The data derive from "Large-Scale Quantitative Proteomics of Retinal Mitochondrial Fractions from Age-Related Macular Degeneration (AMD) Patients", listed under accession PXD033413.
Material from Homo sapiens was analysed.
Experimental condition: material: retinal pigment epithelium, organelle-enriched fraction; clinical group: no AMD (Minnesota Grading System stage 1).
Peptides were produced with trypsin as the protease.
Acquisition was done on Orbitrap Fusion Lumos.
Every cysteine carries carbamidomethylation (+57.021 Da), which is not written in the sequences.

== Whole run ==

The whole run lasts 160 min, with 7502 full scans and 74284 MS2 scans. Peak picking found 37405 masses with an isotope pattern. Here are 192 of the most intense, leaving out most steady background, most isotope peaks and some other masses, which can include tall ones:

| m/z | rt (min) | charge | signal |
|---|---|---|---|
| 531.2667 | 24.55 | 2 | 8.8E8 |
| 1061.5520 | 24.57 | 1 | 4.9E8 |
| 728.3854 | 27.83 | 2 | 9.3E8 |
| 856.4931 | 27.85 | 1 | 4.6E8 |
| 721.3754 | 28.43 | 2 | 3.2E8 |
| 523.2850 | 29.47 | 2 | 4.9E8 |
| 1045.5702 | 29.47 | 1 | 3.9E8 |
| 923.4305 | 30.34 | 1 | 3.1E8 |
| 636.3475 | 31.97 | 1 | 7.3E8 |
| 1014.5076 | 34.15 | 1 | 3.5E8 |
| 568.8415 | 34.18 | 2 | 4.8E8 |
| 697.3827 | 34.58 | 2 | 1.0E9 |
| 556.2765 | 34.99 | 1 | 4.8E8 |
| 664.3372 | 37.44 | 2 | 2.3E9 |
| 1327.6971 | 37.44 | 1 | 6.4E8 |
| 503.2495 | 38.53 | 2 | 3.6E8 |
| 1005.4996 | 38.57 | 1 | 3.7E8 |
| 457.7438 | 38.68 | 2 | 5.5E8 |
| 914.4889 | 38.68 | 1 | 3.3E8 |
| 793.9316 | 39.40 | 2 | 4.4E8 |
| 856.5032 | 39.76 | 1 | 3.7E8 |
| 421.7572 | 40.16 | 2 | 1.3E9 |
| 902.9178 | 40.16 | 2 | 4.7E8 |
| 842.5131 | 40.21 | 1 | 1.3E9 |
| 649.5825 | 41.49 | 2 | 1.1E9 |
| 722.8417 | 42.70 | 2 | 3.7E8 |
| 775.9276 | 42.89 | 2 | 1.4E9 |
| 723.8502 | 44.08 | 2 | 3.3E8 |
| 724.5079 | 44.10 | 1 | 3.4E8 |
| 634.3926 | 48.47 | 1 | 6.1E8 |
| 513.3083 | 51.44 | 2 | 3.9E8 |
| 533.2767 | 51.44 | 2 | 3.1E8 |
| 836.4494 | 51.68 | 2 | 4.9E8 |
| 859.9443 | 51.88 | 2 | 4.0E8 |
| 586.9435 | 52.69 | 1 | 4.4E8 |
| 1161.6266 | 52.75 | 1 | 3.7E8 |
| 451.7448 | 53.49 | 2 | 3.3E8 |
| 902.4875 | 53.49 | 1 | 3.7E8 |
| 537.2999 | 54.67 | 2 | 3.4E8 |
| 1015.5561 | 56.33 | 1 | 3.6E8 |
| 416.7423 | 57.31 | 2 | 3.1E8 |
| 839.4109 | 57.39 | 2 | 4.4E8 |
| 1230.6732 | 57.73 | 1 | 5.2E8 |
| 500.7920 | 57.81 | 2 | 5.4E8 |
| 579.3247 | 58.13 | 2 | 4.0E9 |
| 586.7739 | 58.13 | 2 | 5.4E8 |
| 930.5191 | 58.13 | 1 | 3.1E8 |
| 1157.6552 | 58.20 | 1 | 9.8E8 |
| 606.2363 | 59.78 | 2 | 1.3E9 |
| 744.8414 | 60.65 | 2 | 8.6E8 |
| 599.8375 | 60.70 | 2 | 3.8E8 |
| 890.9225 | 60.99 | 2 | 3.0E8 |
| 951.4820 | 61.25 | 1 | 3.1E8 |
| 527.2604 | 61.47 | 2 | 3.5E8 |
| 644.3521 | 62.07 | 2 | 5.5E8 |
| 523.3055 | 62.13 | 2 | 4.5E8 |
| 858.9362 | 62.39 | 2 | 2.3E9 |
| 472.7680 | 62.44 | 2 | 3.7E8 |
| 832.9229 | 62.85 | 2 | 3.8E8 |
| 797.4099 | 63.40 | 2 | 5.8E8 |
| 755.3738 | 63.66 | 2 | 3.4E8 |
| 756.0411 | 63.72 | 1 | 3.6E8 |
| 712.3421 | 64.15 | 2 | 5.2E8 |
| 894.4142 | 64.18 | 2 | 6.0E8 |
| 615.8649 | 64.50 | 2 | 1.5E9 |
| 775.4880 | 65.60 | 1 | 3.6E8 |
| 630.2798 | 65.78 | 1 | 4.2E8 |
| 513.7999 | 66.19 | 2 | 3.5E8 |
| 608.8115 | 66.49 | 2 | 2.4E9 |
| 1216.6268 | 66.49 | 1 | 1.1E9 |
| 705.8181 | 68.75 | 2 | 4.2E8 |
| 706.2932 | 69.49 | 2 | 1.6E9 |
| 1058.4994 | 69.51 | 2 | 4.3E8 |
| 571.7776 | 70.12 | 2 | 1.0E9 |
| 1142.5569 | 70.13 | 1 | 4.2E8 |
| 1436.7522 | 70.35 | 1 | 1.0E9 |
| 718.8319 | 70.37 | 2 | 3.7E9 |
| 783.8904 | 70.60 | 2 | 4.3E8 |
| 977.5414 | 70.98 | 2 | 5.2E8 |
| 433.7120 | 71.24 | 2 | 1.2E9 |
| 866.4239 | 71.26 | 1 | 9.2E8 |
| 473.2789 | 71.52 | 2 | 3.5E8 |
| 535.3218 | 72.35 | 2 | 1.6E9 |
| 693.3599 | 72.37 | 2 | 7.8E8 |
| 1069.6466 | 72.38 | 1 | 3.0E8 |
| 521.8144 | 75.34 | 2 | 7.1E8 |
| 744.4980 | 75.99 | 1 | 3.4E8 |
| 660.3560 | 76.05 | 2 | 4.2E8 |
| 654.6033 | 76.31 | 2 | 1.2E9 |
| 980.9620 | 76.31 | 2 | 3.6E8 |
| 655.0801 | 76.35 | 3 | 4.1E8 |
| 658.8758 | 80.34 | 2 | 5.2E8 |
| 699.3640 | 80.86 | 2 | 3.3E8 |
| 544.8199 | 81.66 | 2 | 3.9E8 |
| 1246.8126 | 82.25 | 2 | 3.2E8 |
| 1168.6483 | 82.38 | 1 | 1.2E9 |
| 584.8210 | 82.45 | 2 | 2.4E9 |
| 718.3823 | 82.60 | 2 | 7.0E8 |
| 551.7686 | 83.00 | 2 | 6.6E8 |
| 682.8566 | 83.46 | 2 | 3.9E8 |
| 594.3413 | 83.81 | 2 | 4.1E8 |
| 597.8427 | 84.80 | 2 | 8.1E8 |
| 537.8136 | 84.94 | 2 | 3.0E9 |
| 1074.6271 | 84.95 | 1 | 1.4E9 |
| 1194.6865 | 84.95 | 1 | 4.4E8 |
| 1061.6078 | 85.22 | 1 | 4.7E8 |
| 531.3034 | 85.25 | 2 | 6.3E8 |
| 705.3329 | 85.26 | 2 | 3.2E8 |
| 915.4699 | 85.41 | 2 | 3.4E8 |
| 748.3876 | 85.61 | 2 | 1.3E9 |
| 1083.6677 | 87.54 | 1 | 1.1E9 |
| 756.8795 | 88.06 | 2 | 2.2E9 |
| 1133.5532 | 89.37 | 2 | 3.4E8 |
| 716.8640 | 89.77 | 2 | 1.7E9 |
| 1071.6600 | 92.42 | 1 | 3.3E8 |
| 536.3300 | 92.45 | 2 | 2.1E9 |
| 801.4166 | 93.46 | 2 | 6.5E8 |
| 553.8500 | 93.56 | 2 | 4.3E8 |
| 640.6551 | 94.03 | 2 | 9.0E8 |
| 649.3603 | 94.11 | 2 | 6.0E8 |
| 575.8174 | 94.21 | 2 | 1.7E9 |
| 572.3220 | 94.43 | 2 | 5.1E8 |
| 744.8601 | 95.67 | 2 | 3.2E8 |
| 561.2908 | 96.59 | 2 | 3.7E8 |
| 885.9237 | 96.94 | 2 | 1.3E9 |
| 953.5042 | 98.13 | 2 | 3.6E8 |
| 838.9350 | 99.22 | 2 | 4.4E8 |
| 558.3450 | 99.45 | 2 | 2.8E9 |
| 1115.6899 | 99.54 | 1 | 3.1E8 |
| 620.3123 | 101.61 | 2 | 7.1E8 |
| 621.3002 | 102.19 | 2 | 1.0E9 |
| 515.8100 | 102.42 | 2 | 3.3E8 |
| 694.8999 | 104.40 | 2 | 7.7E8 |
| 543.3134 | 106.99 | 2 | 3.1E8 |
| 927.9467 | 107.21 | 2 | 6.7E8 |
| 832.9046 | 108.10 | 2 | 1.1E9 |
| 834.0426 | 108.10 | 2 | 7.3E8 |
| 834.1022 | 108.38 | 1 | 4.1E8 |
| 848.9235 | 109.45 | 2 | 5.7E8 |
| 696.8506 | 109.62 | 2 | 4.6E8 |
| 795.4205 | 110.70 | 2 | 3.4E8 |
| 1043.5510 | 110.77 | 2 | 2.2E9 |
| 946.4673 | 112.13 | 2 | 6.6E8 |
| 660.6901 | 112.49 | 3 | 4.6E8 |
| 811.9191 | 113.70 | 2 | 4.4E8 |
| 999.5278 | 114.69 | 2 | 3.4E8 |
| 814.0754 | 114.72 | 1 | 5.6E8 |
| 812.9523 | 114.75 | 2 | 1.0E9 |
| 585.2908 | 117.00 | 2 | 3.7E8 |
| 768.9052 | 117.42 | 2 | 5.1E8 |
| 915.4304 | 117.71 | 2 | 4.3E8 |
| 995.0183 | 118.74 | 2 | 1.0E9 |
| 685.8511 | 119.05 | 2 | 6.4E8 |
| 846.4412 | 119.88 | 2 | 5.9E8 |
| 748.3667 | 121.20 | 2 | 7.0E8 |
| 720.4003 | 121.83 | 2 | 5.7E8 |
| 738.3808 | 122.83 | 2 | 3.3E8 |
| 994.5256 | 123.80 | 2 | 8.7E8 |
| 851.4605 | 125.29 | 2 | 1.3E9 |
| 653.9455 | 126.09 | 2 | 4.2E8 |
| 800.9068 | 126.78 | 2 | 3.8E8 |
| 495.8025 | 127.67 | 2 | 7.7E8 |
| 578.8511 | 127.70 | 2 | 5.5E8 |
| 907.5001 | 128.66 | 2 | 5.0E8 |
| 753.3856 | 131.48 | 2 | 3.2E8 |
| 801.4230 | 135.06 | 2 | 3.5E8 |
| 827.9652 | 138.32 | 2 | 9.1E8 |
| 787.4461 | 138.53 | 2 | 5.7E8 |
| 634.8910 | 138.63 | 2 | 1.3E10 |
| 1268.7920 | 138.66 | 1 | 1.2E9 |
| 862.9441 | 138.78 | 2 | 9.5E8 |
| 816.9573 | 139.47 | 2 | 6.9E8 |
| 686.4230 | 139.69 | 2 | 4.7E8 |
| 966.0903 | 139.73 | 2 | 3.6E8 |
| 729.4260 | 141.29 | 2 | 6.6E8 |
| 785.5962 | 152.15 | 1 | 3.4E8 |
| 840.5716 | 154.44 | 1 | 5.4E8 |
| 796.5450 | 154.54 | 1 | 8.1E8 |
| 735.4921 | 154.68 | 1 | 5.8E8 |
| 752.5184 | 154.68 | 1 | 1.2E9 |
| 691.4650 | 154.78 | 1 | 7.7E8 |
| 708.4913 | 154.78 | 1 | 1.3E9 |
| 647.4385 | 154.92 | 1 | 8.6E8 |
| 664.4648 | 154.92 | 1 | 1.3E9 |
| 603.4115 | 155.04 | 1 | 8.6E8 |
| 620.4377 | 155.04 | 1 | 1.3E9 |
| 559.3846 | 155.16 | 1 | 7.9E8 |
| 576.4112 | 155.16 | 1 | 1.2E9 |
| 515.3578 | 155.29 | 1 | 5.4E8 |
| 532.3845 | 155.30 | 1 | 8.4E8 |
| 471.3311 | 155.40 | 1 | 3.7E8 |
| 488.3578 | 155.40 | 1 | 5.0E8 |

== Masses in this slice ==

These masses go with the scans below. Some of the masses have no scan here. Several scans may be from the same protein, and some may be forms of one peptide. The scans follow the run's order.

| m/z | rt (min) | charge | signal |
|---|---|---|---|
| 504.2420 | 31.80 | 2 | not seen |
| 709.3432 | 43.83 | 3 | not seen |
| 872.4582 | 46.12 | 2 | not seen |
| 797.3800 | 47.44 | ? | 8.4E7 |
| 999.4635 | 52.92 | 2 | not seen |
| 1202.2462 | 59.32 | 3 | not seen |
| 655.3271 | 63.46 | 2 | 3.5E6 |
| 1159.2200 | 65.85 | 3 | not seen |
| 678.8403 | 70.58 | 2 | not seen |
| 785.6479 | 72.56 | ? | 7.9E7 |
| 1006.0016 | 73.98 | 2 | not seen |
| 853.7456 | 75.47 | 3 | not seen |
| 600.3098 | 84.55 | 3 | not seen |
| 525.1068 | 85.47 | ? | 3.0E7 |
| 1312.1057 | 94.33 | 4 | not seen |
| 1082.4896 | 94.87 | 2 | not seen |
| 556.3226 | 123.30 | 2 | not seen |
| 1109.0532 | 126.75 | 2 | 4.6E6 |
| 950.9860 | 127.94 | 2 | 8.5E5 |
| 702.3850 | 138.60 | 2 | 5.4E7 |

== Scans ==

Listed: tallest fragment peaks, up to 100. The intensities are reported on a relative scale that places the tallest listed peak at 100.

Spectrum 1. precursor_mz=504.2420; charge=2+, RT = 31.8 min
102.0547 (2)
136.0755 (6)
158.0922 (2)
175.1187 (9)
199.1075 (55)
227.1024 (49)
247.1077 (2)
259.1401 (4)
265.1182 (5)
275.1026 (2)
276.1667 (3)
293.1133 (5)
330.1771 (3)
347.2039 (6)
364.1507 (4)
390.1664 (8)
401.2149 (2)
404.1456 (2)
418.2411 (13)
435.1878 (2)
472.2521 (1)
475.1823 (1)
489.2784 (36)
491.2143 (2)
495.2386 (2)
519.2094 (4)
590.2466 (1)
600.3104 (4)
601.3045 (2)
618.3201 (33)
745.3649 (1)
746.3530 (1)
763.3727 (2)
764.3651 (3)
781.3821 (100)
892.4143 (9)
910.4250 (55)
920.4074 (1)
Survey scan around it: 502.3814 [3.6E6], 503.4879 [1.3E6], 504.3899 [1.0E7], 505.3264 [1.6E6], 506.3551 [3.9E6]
Ion assignments:
175.1187  y1 +R
489.2784  y4 +NLS
618.3201  y5 +E
390.1664  b3 +M[Oxidation]LE
519.2094  b4 +E
158.0922  y1-NH3
472.2521  y4-NH3
600.3104  y5-H2O
601.3045  y5-NH3
491.2143  a4
495.2386  precursor-H2O++
102.0547  imm E
What it could be:
1) M[Oxidation]LEENLSR [30%]
2) EPHPAEAEK [15%]

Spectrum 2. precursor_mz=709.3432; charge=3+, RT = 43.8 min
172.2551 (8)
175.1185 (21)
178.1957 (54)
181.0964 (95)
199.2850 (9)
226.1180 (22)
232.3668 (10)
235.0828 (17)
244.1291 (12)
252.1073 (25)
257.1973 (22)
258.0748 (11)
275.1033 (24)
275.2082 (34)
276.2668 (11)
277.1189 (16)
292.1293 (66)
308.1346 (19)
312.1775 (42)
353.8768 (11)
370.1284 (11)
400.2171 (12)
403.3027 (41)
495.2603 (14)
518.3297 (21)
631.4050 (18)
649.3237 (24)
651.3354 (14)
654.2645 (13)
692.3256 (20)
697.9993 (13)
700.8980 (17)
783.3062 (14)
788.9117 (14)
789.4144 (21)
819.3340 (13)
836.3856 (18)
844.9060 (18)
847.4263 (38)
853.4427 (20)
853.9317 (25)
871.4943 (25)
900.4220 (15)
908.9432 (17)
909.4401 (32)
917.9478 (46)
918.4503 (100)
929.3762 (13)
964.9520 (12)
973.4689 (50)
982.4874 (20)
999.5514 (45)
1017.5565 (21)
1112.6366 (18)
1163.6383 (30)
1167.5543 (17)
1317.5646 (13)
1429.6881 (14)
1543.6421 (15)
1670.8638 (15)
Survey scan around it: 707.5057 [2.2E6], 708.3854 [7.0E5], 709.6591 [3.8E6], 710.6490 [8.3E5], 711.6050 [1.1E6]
Ion assignments:
275.2082  y2 +KK
403.3027  y3 +K
518.3297  y4 +D
631.4050  y5 +L
1163.6383  y9
788.9117  y12++ +FEH
853.4427  y13++ +E
917.9478  y14++ +E
292.1293  b2 +YQ
257.1973  y2-H2O
871.4943  y7-NH3
999.5514  y8-NH3
844.9060  y13-NH3++
908.9432  y14-H2O++
909.4401  y14-NH3++
973.4689  y15-NH3++
275.1033  b2-NH3
789.4144  y12++ 13C
918.4503  y14++ 13C
What it could be:
1) YQEEFEHFQQELDKKK [99%]

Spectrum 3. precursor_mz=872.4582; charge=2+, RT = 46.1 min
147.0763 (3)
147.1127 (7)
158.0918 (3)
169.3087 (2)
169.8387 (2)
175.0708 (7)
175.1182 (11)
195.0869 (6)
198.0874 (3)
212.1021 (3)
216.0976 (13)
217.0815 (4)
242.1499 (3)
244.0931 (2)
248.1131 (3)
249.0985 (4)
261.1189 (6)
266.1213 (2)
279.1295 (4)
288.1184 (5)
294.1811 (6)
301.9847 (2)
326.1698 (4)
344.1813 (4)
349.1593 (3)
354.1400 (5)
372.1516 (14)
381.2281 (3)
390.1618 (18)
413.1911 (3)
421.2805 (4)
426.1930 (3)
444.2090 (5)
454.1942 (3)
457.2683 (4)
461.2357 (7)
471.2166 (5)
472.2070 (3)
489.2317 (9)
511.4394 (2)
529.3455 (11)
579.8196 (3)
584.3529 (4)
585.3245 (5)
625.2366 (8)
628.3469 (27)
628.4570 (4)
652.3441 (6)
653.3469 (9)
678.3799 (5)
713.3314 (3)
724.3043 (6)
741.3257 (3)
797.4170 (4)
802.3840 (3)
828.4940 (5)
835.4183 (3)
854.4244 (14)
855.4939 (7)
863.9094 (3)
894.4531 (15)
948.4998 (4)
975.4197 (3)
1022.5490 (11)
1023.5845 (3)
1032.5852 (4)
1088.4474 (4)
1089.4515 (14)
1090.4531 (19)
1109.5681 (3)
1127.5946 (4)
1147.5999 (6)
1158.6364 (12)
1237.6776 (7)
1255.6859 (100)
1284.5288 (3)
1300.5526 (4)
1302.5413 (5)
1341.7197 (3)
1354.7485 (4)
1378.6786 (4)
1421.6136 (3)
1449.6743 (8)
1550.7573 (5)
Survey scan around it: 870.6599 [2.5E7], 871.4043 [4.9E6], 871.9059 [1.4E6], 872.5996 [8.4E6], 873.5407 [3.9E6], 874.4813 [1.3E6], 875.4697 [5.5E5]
Ion assignments:
147.1127  y1 +K
835.4183  y7
948.4998  y8 +L
1158.6364  y10 +PI
579.8196  y10++
1255.6859  y11 +P
628.3469  y11++
1354.7485  y12 +V
175.0708  b2 +SS
390.1618  b4 +SQ
489.2317  b5 +V
1237.6776  y11-H2O
244.0931  b3-H2O
372.1516  b4-H2O
471.2166  b5-H2O
472.2070  b5-NH3
147.0763  a2
461.2357  a5
294.1811  internal VPP
421.2805  internal PPIL
678.3799  internal PPILQE
What it could be:
1) SSSQVPPILQETDKSK [90%]

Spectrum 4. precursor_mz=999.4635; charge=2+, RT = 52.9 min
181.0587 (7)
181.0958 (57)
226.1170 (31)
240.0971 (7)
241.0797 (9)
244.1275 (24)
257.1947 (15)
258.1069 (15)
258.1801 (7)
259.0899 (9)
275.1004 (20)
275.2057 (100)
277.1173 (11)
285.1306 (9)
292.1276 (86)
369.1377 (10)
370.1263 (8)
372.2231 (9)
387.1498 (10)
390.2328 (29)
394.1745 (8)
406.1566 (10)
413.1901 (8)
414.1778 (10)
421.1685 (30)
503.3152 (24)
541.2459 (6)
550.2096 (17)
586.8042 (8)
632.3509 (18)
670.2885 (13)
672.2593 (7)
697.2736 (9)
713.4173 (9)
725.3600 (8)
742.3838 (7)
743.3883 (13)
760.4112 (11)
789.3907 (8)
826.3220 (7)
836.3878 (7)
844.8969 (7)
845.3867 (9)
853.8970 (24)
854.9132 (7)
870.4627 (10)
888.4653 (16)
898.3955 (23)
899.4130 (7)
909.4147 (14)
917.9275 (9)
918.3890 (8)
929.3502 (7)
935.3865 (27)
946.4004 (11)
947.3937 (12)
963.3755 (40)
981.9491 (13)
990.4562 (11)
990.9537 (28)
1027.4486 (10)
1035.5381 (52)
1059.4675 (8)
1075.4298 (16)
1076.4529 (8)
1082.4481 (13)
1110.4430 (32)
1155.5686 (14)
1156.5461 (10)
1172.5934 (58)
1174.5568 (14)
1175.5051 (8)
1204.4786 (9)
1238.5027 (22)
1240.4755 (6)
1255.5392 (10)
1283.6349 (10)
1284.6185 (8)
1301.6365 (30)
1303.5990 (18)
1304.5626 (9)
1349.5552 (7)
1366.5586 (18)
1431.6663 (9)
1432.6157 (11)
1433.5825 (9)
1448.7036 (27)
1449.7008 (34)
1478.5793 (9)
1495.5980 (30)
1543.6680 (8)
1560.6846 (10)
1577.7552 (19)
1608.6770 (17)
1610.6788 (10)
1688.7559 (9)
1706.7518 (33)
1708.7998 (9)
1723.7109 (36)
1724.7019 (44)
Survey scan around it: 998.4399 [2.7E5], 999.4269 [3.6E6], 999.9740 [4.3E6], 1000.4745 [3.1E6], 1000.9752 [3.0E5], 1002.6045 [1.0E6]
Compared with scan 2, the neutral mass is about 128.10 Da lighter. Shared peaks include scan 2's b2 and y2. Moved by the same mass, divided by the ion's charge: that scan's y4 to 390.2328 (y3 here), y5 to 503.3152 (y4 here), y9 to 1035.5381 (y8 here), y14++ to 853.8970 (y13++ here).
Ion assignments:
275.2057  y2 +KK
390.2328  y3 +D
503.3152  y4 +L
632.3509  y5 +E
760.4112  y6 +Q
888.4653  y7 +Q
1035.5381  y8 +F
1172.5934  y9 +H
586.8042  y9++
1301.6365  y10 +E
1448.7036  y11 +F
1577.7552  y12 +E
853.8970  y13++ +E
917.9275  y14++ +Q
292.1276  b2 +YQ
421.1685  b3 +E
550.2096  b4 +E
697.2736  b5 +F
826.3220  b6 +E
963.3755  b7 +H
1110.4430  b8 +F
1238.5027  b9 +Q
1366.5586  b10 +Q
1495.5980  b11 +E
1608.6770  b12 +L
1723.7109  b13 +D
257.1947  y2-H2O
258.1801  y2-NH3
372.2231  y3-H2O
743.3883  y6-NH3
870.4627  y7-H2O
1155.5686  y9-NH3
1283.6349  y10-H2O
1284.6185  y10-NH3
1431.6663  y11-NH3
844.8969  y13-H2O++
845.3867  y13-NH3++
909.4147  y14-NH3++
275.1004  b2-NH3
1478.5793  b11-NH3
935.3865  a7
1082.4481  a8
990.4562  precursor-H2O++
990.9537  precursor-NH3++
240.0971  internal QE-H2O
241.0797  internal EE-H2O
244.1275  internal DK
258.1069  internal QE
259.0899  internal EE
277.1173  internal EF
285.1306  internal HF
369.1377  internal QEE-H2O
387.1498  internal QEE
406.1566  internal EEF
413.1901  internal HFQ
541.2459  internal HFQQ
1449.7008  y11 13C
1724.7019  b13 13C
What it could be:
1) YQEEFEHFQQELDKK [99%]

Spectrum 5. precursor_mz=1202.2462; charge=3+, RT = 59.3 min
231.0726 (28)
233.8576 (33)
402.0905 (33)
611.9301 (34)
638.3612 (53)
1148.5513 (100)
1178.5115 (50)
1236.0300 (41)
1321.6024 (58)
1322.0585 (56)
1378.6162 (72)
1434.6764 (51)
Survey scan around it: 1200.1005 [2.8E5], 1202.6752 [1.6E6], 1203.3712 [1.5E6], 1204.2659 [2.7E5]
Ion assignments:
1148.5513  y11
1178.5115  y21++
1236.0300  y22++ +N[Deamidated]
1434.6764  y26++
638.3612  b6
What it could be:
1) KNNPAIVIIGNN[Deamidated]GQIHYDHQNDGASQALASCQR [35%]
2) KNNPAIVIIGNNGQIHYDHQN[Deamidated]DGASQALASCQR [20%]

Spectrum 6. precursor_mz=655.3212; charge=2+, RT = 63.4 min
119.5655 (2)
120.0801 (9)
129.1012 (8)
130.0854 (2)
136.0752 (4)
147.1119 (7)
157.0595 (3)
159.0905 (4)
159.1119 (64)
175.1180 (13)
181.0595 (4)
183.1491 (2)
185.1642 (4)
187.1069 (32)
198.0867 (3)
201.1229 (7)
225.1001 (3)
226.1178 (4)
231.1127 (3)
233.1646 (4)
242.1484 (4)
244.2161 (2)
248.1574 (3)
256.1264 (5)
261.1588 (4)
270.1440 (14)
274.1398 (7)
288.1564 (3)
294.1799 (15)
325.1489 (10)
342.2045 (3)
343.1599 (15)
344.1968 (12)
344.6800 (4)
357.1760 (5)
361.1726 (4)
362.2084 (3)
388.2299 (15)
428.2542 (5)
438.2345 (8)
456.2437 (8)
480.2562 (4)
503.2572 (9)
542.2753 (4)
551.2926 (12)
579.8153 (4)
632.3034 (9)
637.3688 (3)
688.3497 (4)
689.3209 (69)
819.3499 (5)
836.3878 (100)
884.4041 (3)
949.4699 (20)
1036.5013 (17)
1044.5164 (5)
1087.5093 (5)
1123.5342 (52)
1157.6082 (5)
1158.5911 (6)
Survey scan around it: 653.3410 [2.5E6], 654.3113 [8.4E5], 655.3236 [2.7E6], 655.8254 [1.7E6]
Ion assignments:
175.1180  y1 +R
388.2299  y3 +NV
503.2572  y4 +D
632.3034  y5 +E
689.3209  y6 +G
836.3878  y7 +F
949.4699  y8 +L
1036.5013  y9 +S
1123.5342  y10 +S
187.1069  b2 +SV
274.1398  b3 +S
361.1726  b4 +S
256.1264  b3-H2O
343.1599  b4-H2O
456.2437  b5-H2O
159.1119  a2
201.1229  internal SL
233.1646  internal LF-CO
261.1588  internal LF
270.1440  internal SSL-H2O
288.1564  internal SSL
120.0801  imm F
What it could be:
1) SVSSLFGEDNVR [99%]

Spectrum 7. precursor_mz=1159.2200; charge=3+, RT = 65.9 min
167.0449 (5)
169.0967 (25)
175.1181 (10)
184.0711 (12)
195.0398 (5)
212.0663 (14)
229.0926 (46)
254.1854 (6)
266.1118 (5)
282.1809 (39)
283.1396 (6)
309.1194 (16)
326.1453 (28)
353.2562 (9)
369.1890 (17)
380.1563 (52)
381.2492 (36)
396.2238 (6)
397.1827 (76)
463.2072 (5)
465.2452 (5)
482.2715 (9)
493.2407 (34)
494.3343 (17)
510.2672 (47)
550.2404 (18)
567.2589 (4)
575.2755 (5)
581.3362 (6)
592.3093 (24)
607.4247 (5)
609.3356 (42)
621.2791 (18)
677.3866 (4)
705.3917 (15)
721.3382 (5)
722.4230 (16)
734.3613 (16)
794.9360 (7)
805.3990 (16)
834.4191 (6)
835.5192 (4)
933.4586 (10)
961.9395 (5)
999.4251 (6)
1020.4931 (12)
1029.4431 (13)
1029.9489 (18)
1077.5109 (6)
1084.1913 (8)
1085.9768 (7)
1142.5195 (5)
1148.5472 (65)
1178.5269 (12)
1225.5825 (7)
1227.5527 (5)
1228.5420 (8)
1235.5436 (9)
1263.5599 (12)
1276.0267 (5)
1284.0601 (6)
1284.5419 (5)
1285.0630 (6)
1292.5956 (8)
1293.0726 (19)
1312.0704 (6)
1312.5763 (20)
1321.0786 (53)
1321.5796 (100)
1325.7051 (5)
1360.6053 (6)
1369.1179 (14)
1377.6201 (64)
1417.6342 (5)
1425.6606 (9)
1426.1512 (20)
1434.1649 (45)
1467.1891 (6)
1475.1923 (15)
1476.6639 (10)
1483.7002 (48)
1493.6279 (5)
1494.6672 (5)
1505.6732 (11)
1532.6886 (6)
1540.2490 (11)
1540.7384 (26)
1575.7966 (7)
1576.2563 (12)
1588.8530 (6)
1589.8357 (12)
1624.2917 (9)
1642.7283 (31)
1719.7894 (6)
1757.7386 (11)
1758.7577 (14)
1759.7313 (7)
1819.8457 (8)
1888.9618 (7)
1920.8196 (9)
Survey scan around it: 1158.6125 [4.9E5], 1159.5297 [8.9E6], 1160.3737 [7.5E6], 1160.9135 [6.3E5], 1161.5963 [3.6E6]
Ion assignments:
175.1181  y1 +R
463.2072  y3 +CQ
550.2404  y4 +S
621.2791  y5 +A
734.3613  y6 +L
805.3990  y7 +A
933.4586  y8 +Q
1020.4931  y9 +S
1148.5472  y11 +GA
1263.5599  y12 +D
1377.6201  y13 +N
1505.6732  y14 +Q
1642.7283  y15 +H
1757.7386  y16 +D
1920.8196  y17 +Y
1029.4431  y18++ +H
1085.9768  y19++ +I
1178.5269  y21++ +GQ
1235.5436  y22++ +N
1321.0786  y24++ +GN
1434.1649  y26++ +II
1483.7002  y27++ +V
1540.2490  y28++ +I
1624.2917  y30++ +PA
229.0926  b2 +NN
326.1453  b3 +P
397.1827  b4 +A
510.2672  b5 +I
609.3356  b6 +V
722.4230  b7 +I
1360.6053  y13-NH3
1284.0601  y23-NH3++
1312.0704  y24-H2O++
1312.5763  y24-NH3++
1369.1179  y25-NH3++
1425.6606  y26-NH3++
1475.1923  y27-NH3++
212.0663  b2-NH3
309.1194  b3-NH3
380.1563  b4-NH3
493.2407  b5-NH3
592.3093  b6-NH3
705.3917  b7-NH3
369.1890  a4
482.2715  a5
581.3362  a6
169.0967  internal PA
282.1809  internal PAI
283.1396  internal NPA
381.2492  internal PAIV
396.2238  internal NPAI
494.3343  internal PAIVI
1029.9489  y18++ 13C
1321.5796  y24++ 13C
1426.1512  y26-NH3++ 13C
1540.7384  y28++ 13C
What it could be:
1) NNPAIVIIGNNGQIHYDHQNDGASQALASCQR [99%]

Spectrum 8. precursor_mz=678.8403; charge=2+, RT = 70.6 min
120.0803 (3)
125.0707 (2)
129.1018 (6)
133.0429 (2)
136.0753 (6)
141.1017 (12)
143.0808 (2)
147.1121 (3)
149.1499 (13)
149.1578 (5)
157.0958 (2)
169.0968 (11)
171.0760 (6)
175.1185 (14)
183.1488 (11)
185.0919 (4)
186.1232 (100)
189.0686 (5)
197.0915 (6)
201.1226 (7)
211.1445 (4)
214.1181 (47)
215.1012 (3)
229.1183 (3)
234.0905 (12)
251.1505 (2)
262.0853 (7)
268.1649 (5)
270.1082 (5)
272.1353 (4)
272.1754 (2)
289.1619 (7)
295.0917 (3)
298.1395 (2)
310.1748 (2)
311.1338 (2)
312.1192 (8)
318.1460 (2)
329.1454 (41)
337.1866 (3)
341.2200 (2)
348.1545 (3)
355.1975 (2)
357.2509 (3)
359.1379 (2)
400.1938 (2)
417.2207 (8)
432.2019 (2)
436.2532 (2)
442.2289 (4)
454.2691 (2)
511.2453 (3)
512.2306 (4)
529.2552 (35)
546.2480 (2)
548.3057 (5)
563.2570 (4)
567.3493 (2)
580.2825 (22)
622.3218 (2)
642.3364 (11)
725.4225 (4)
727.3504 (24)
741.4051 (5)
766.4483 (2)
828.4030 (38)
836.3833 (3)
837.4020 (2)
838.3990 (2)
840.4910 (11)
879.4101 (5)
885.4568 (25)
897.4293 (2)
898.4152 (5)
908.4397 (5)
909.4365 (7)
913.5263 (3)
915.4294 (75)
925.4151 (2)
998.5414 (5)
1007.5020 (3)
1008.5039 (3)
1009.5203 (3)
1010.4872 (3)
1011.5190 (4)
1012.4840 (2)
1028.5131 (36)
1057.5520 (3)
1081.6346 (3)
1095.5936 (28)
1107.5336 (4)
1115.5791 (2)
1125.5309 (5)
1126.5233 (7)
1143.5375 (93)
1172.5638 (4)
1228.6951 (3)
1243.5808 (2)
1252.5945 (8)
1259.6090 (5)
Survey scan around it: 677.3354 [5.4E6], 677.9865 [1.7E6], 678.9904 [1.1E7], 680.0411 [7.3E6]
Ion assignments:
175.1185  y1 +R
432.2019  y3 +PC
529.2552  y4 +P
642.3364  y5 +L
741.4051  y6 +V
885.4568  y8 +GS
998.5414  y9 +L
1095.5936  y10 +P
548.3057  y10++
262.0853  b2 +CT
359.1379  b3 +P
511.2453  y4-H2O
512.2306  y4-NH3
133.0429  a1
234.0905  a2
What it could be:
1) CTPLGSVLPPCR [99%]
Probably mixed in: NVDLSTFYQNR [z=2] - b2 214.1181, y2 289.1619, b3 329.1454, y3 417.2207, b4 442.2289, y4 580.2825, y5 727.3504, y6 828.4030, y7 915.4294, y8 1028.5131, y9 1143.5375

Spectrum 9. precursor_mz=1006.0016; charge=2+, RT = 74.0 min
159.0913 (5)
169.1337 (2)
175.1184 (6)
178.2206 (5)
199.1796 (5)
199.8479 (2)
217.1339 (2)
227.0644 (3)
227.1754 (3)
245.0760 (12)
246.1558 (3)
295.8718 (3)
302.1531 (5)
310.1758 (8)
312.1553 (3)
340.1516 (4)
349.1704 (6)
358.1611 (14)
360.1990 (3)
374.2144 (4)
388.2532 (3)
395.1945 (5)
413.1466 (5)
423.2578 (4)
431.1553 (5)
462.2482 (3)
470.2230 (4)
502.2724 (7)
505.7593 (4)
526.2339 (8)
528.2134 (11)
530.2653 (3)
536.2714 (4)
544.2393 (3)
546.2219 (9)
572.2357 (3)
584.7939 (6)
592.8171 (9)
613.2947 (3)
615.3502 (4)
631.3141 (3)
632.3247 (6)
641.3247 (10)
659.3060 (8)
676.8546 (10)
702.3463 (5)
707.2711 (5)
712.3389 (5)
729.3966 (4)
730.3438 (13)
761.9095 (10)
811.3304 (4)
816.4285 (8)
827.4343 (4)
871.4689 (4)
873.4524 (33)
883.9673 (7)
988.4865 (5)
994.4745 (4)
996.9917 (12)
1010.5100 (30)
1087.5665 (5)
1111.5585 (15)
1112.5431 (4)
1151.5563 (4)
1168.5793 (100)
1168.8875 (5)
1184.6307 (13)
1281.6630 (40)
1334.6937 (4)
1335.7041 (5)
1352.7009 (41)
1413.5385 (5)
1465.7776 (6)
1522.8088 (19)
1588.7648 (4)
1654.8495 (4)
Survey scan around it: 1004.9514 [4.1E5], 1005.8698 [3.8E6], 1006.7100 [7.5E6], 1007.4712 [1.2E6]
Ion assignments:
175.1184  y1 +R
246.1558  y2 +A
374.2144  y3 +Q
502.2724  y4 +Q
615.3502  y5 +I
729.3966  y6 +N
816.4285  y7 +S
873.4524  y8 +G
1010.5100  y9 +H
505.7593  y9++
1111.5585  y10 +T
1168.5793  y11 +G
584.7939  y11++
1281.6630  y12 +I
1352.7009  y13 +A
676.8546  y13++
1465.7776  y14 +L
1522.8088  y15 +G
761.9095  y15++
827.4343  y16++ +M
883.9673  y17++ +L
245.0760  b2 +ED
358.1611  b3 +L
546.2219  b5 +MG
659.3060  b6 +L
730.3438  b7 +A
1151.5563  y11-NH3
632.3247  y12-H2O++
1334.6937  y13-H2O
227.0644  b2-H2O
340.1516  b3-H2O
528.2134  b5-H2O
712.3389  b7-H2O
631.3141  a6
702.3463  a7
996.9917  precursor-H2O++
302.1531  internal LMG
1335.7041  y13-H2O 13C
What it could be:
1) EDLMGLAIGTHGSNIQQAR [99%]

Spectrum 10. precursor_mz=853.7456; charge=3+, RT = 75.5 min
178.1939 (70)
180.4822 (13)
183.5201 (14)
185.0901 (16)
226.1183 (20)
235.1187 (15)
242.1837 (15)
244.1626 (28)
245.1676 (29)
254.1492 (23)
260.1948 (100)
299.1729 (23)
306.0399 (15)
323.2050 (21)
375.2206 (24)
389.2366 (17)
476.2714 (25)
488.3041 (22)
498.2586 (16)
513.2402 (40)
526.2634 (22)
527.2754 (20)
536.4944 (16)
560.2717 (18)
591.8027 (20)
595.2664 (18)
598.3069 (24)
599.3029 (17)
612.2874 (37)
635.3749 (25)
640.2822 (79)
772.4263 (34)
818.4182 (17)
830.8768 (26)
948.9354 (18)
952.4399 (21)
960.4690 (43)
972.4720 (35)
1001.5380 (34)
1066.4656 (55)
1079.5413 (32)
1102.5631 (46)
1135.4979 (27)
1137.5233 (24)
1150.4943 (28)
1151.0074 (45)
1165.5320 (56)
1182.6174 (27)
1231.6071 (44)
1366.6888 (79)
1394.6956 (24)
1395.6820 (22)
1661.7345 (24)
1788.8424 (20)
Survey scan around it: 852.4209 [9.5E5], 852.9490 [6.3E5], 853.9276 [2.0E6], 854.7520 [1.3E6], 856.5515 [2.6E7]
Ion assignments:
260.1948  y2 +IK
375.2206  y3 +D
488.3041  y4 +I
635.3749  y5 +F
772.4263  y6 +H
1001.5380  y8 +TQ
1394.6956  y11 +YET
960.4690  y18++
640.2822  b6
1066.4656  b12
1165.5320  b13 +V
242.1837  y2-H2O
226.1183  b3-H2O
612.2874  a6
513.2402  internal HFID
What it could be:
1) VSGMQHPGSAGGVYETTQHFIDIK [90%]

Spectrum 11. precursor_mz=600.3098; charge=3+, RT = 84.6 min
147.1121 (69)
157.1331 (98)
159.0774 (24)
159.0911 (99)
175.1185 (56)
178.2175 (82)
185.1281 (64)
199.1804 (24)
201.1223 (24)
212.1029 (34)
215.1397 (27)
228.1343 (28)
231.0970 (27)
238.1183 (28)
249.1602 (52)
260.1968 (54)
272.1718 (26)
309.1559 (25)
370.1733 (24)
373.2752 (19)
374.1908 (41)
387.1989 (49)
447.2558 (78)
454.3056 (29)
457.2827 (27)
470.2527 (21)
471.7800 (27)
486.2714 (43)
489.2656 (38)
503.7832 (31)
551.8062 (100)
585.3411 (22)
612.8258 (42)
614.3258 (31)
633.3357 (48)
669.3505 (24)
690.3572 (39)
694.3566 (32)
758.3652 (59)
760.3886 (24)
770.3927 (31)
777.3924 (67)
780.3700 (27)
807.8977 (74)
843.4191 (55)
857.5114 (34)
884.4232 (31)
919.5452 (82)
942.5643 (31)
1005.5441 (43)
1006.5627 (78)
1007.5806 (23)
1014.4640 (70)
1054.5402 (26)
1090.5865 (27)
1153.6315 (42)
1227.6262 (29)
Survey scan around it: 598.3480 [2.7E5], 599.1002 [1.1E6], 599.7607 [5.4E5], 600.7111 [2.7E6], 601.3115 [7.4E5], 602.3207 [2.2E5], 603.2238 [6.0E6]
Ion assignments:
147.1121  y1 +K
260.1968  y2 +L
373.2752  y3 +I
1090.5865  y9
1227.6262  y10 +H
614.3258  y10++
758.3652  y12++ +CQ
807.8977  y13++ +V
843.4191  y14++ +A
185.1281  b2 +LA
669.3505  y11-H2O++
157.1331  a2
What it could be:
1) LAVCQHCDLELSILK [99%]

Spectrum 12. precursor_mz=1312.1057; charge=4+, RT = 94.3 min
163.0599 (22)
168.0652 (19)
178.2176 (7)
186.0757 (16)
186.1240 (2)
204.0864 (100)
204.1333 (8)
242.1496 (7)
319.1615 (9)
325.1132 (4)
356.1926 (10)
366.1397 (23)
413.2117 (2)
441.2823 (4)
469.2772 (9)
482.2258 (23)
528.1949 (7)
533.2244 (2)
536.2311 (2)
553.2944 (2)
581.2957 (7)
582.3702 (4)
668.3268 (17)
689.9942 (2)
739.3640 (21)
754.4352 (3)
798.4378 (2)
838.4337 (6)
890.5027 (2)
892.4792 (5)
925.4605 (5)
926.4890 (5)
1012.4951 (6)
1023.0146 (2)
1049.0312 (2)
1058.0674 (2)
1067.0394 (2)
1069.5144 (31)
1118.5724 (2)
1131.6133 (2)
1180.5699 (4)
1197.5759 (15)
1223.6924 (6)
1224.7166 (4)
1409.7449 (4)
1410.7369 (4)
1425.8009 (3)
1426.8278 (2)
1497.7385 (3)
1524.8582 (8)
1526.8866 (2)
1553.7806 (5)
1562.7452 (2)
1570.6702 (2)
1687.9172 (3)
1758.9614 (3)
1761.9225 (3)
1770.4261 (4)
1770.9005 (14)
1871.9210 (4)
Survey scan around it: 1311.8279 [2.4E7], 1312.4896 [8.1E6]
Ion assignments: nothing assigned
What it could be: no reliable match

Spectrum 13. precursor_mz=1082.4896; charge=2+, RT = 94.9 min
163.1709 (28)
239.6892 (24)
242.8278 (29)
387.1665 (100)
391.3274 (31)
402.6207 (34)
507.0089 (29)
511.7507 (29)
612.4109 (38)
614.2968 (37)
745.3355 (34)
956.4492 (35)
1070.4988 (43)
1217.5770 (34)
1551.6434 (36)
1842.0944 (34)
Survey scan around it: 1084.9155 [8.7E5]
Ion assignments:
1070.4988  y9
1217.5770  y10 +F
387.1665  b3 +[Gln->pyro-Glu]-QQF
614.2968  b5 +LN
745.3355  b6 +M
What it could be:
1) [Gln->pyro-Glu]-QQFLNMTTFDHQNSENVK [90%]

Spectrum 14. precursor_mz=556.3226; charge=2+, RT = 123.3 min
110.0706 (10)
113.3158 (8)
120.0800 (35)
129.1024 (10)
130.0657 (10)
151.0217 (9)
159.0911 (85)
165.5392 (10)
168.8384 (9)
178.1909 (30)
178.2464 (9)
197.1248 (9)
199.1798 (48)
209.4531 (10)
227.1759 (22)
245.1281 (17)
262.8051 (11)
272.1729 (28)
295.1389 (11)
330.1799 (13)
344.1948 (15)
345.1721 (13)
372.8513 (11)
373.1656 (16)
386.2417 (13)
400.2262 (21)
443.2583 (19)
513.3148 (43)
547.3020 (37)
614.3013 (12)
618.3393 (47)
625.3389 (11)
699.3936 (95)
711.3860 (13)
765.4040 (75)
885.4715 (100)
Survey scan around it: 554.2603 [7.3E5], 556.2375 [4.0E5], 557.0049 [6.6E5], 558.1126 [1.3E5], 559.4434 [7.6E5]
Ion assignments:
272.1729  y2 +PR
400.2262  y3 +Q
513.3148  y4 +L
699.3936  y5 +W
885.4715  y6 +W
227.1759  b2 +LL
199.1798  a2
345.1721  internal WW-CO
373.1656  internal WW
159.0911  imm W
What it could be:
1) LLWWLQPR [99%]

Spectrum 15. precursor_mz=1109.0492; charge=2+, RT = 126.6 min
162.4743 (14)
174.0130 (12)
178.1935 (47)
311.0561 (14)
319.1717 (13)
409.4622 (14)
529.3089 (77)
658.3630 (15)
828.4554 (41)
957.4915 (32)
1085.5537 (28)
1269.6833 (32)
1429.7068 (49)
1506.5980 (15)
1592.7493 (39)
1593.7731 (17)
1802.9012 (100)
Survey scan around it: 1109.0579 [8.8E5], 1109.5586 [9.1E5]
Ion assignments:
319.1717  y3 +SGR
529.3089  y5 +PL
828.4554  y8 +GIE
957.4915  y9 +E
1085.5537  y10 +Q
1269.6833  y12 +AL
1429.7068  y13 +C
1592.7493  y14 +Y
1802.9012  y16 +PL
What it could be:
1) GGAQTPLYCALQEGIEPLSGR [99%]

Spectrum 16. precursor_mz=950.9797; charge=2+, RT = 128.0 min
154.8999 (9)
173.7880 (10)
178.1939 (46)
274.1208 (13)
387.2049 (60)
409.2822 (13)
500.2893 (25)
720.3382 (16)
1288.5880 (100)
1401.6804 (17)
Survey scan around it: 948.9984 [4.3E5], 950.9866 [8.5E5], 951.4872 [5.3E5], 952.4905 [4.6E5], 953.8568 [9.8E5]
Ion assignments:
720.3382  y6
1288.5880  y11
1401.6804  y12 +L
387.2049  b3 +LLC
500.2893  b4 +L
274.1208  internal LC
What it could be:
1) LLCLLPDNELDSLEEK [90%]

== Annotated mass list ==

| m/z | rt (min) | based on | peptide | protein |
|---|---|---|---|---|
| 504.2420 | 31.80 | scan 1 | M[Oxidation]LEENLSR (only a guess) | - |
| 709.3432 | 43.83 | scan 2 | YQEEFEHFQQELDKKK | LMAN1 |
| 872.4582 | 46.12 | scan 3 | SSSQVPPILQETDKSK | MTDH |
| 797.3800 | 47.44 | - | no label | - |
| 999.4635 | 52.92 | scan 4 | YQEEFEHFQQELDKK | LMAN1 |
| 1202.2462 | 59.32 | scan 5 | KNNPAIVIIGNN[Deamidated]GQIHYDHQNDGASQALASCQR (only a guess) | LMAN1, if the peptide is right |
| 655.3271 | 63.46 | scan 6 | SVSSLFGEDNVR | BRI3BP |
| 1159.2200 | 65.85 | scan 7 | NNPAIVIIGNNGQIHYDHQNDGASQALASCQR | LMAN1 |
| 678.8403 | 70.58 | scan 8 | CTPLGSVLPPCR | MFRP |
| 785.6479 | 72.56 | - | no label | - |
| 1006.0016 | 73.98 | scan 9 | EDLMGLAIGTHGSNIQQAR | FXR1 |
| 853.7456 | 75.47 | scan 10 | VSGMQHPGSAGGVYETTQHFIDIK | LMAN1 |
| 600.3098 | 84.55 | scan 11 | LAVCQHCDLELSILK | TRAFD1 |
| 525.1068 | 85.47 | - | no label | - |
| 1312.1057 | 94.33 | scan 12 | no label | - |
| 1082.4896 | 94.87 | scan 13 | [Gln->pyro-Glu]-QQFLNMTTFDHQNSENVK | SSX2IP |
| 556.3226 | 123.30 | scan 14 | LLWWLQPR | MPPE1 |
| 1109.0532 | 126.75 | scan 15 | GGAQTPLYCALQEGIEPLSGR | DHRS13 |
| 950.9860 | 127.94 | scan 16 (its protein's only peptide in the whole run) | LLCLLPDNELDSLEEK | LTN1 (rests on one peptide) |
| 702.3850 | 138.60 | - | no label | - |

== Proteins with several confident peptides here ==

- Scans 2, 4, 7 and 10: 4 peptides of Protein ERGIC-53 (LMAN1, P49257). These scans cover residues 161-192, 289-304 and 417-440 of its 510 residues. Scan 5 may belong here too.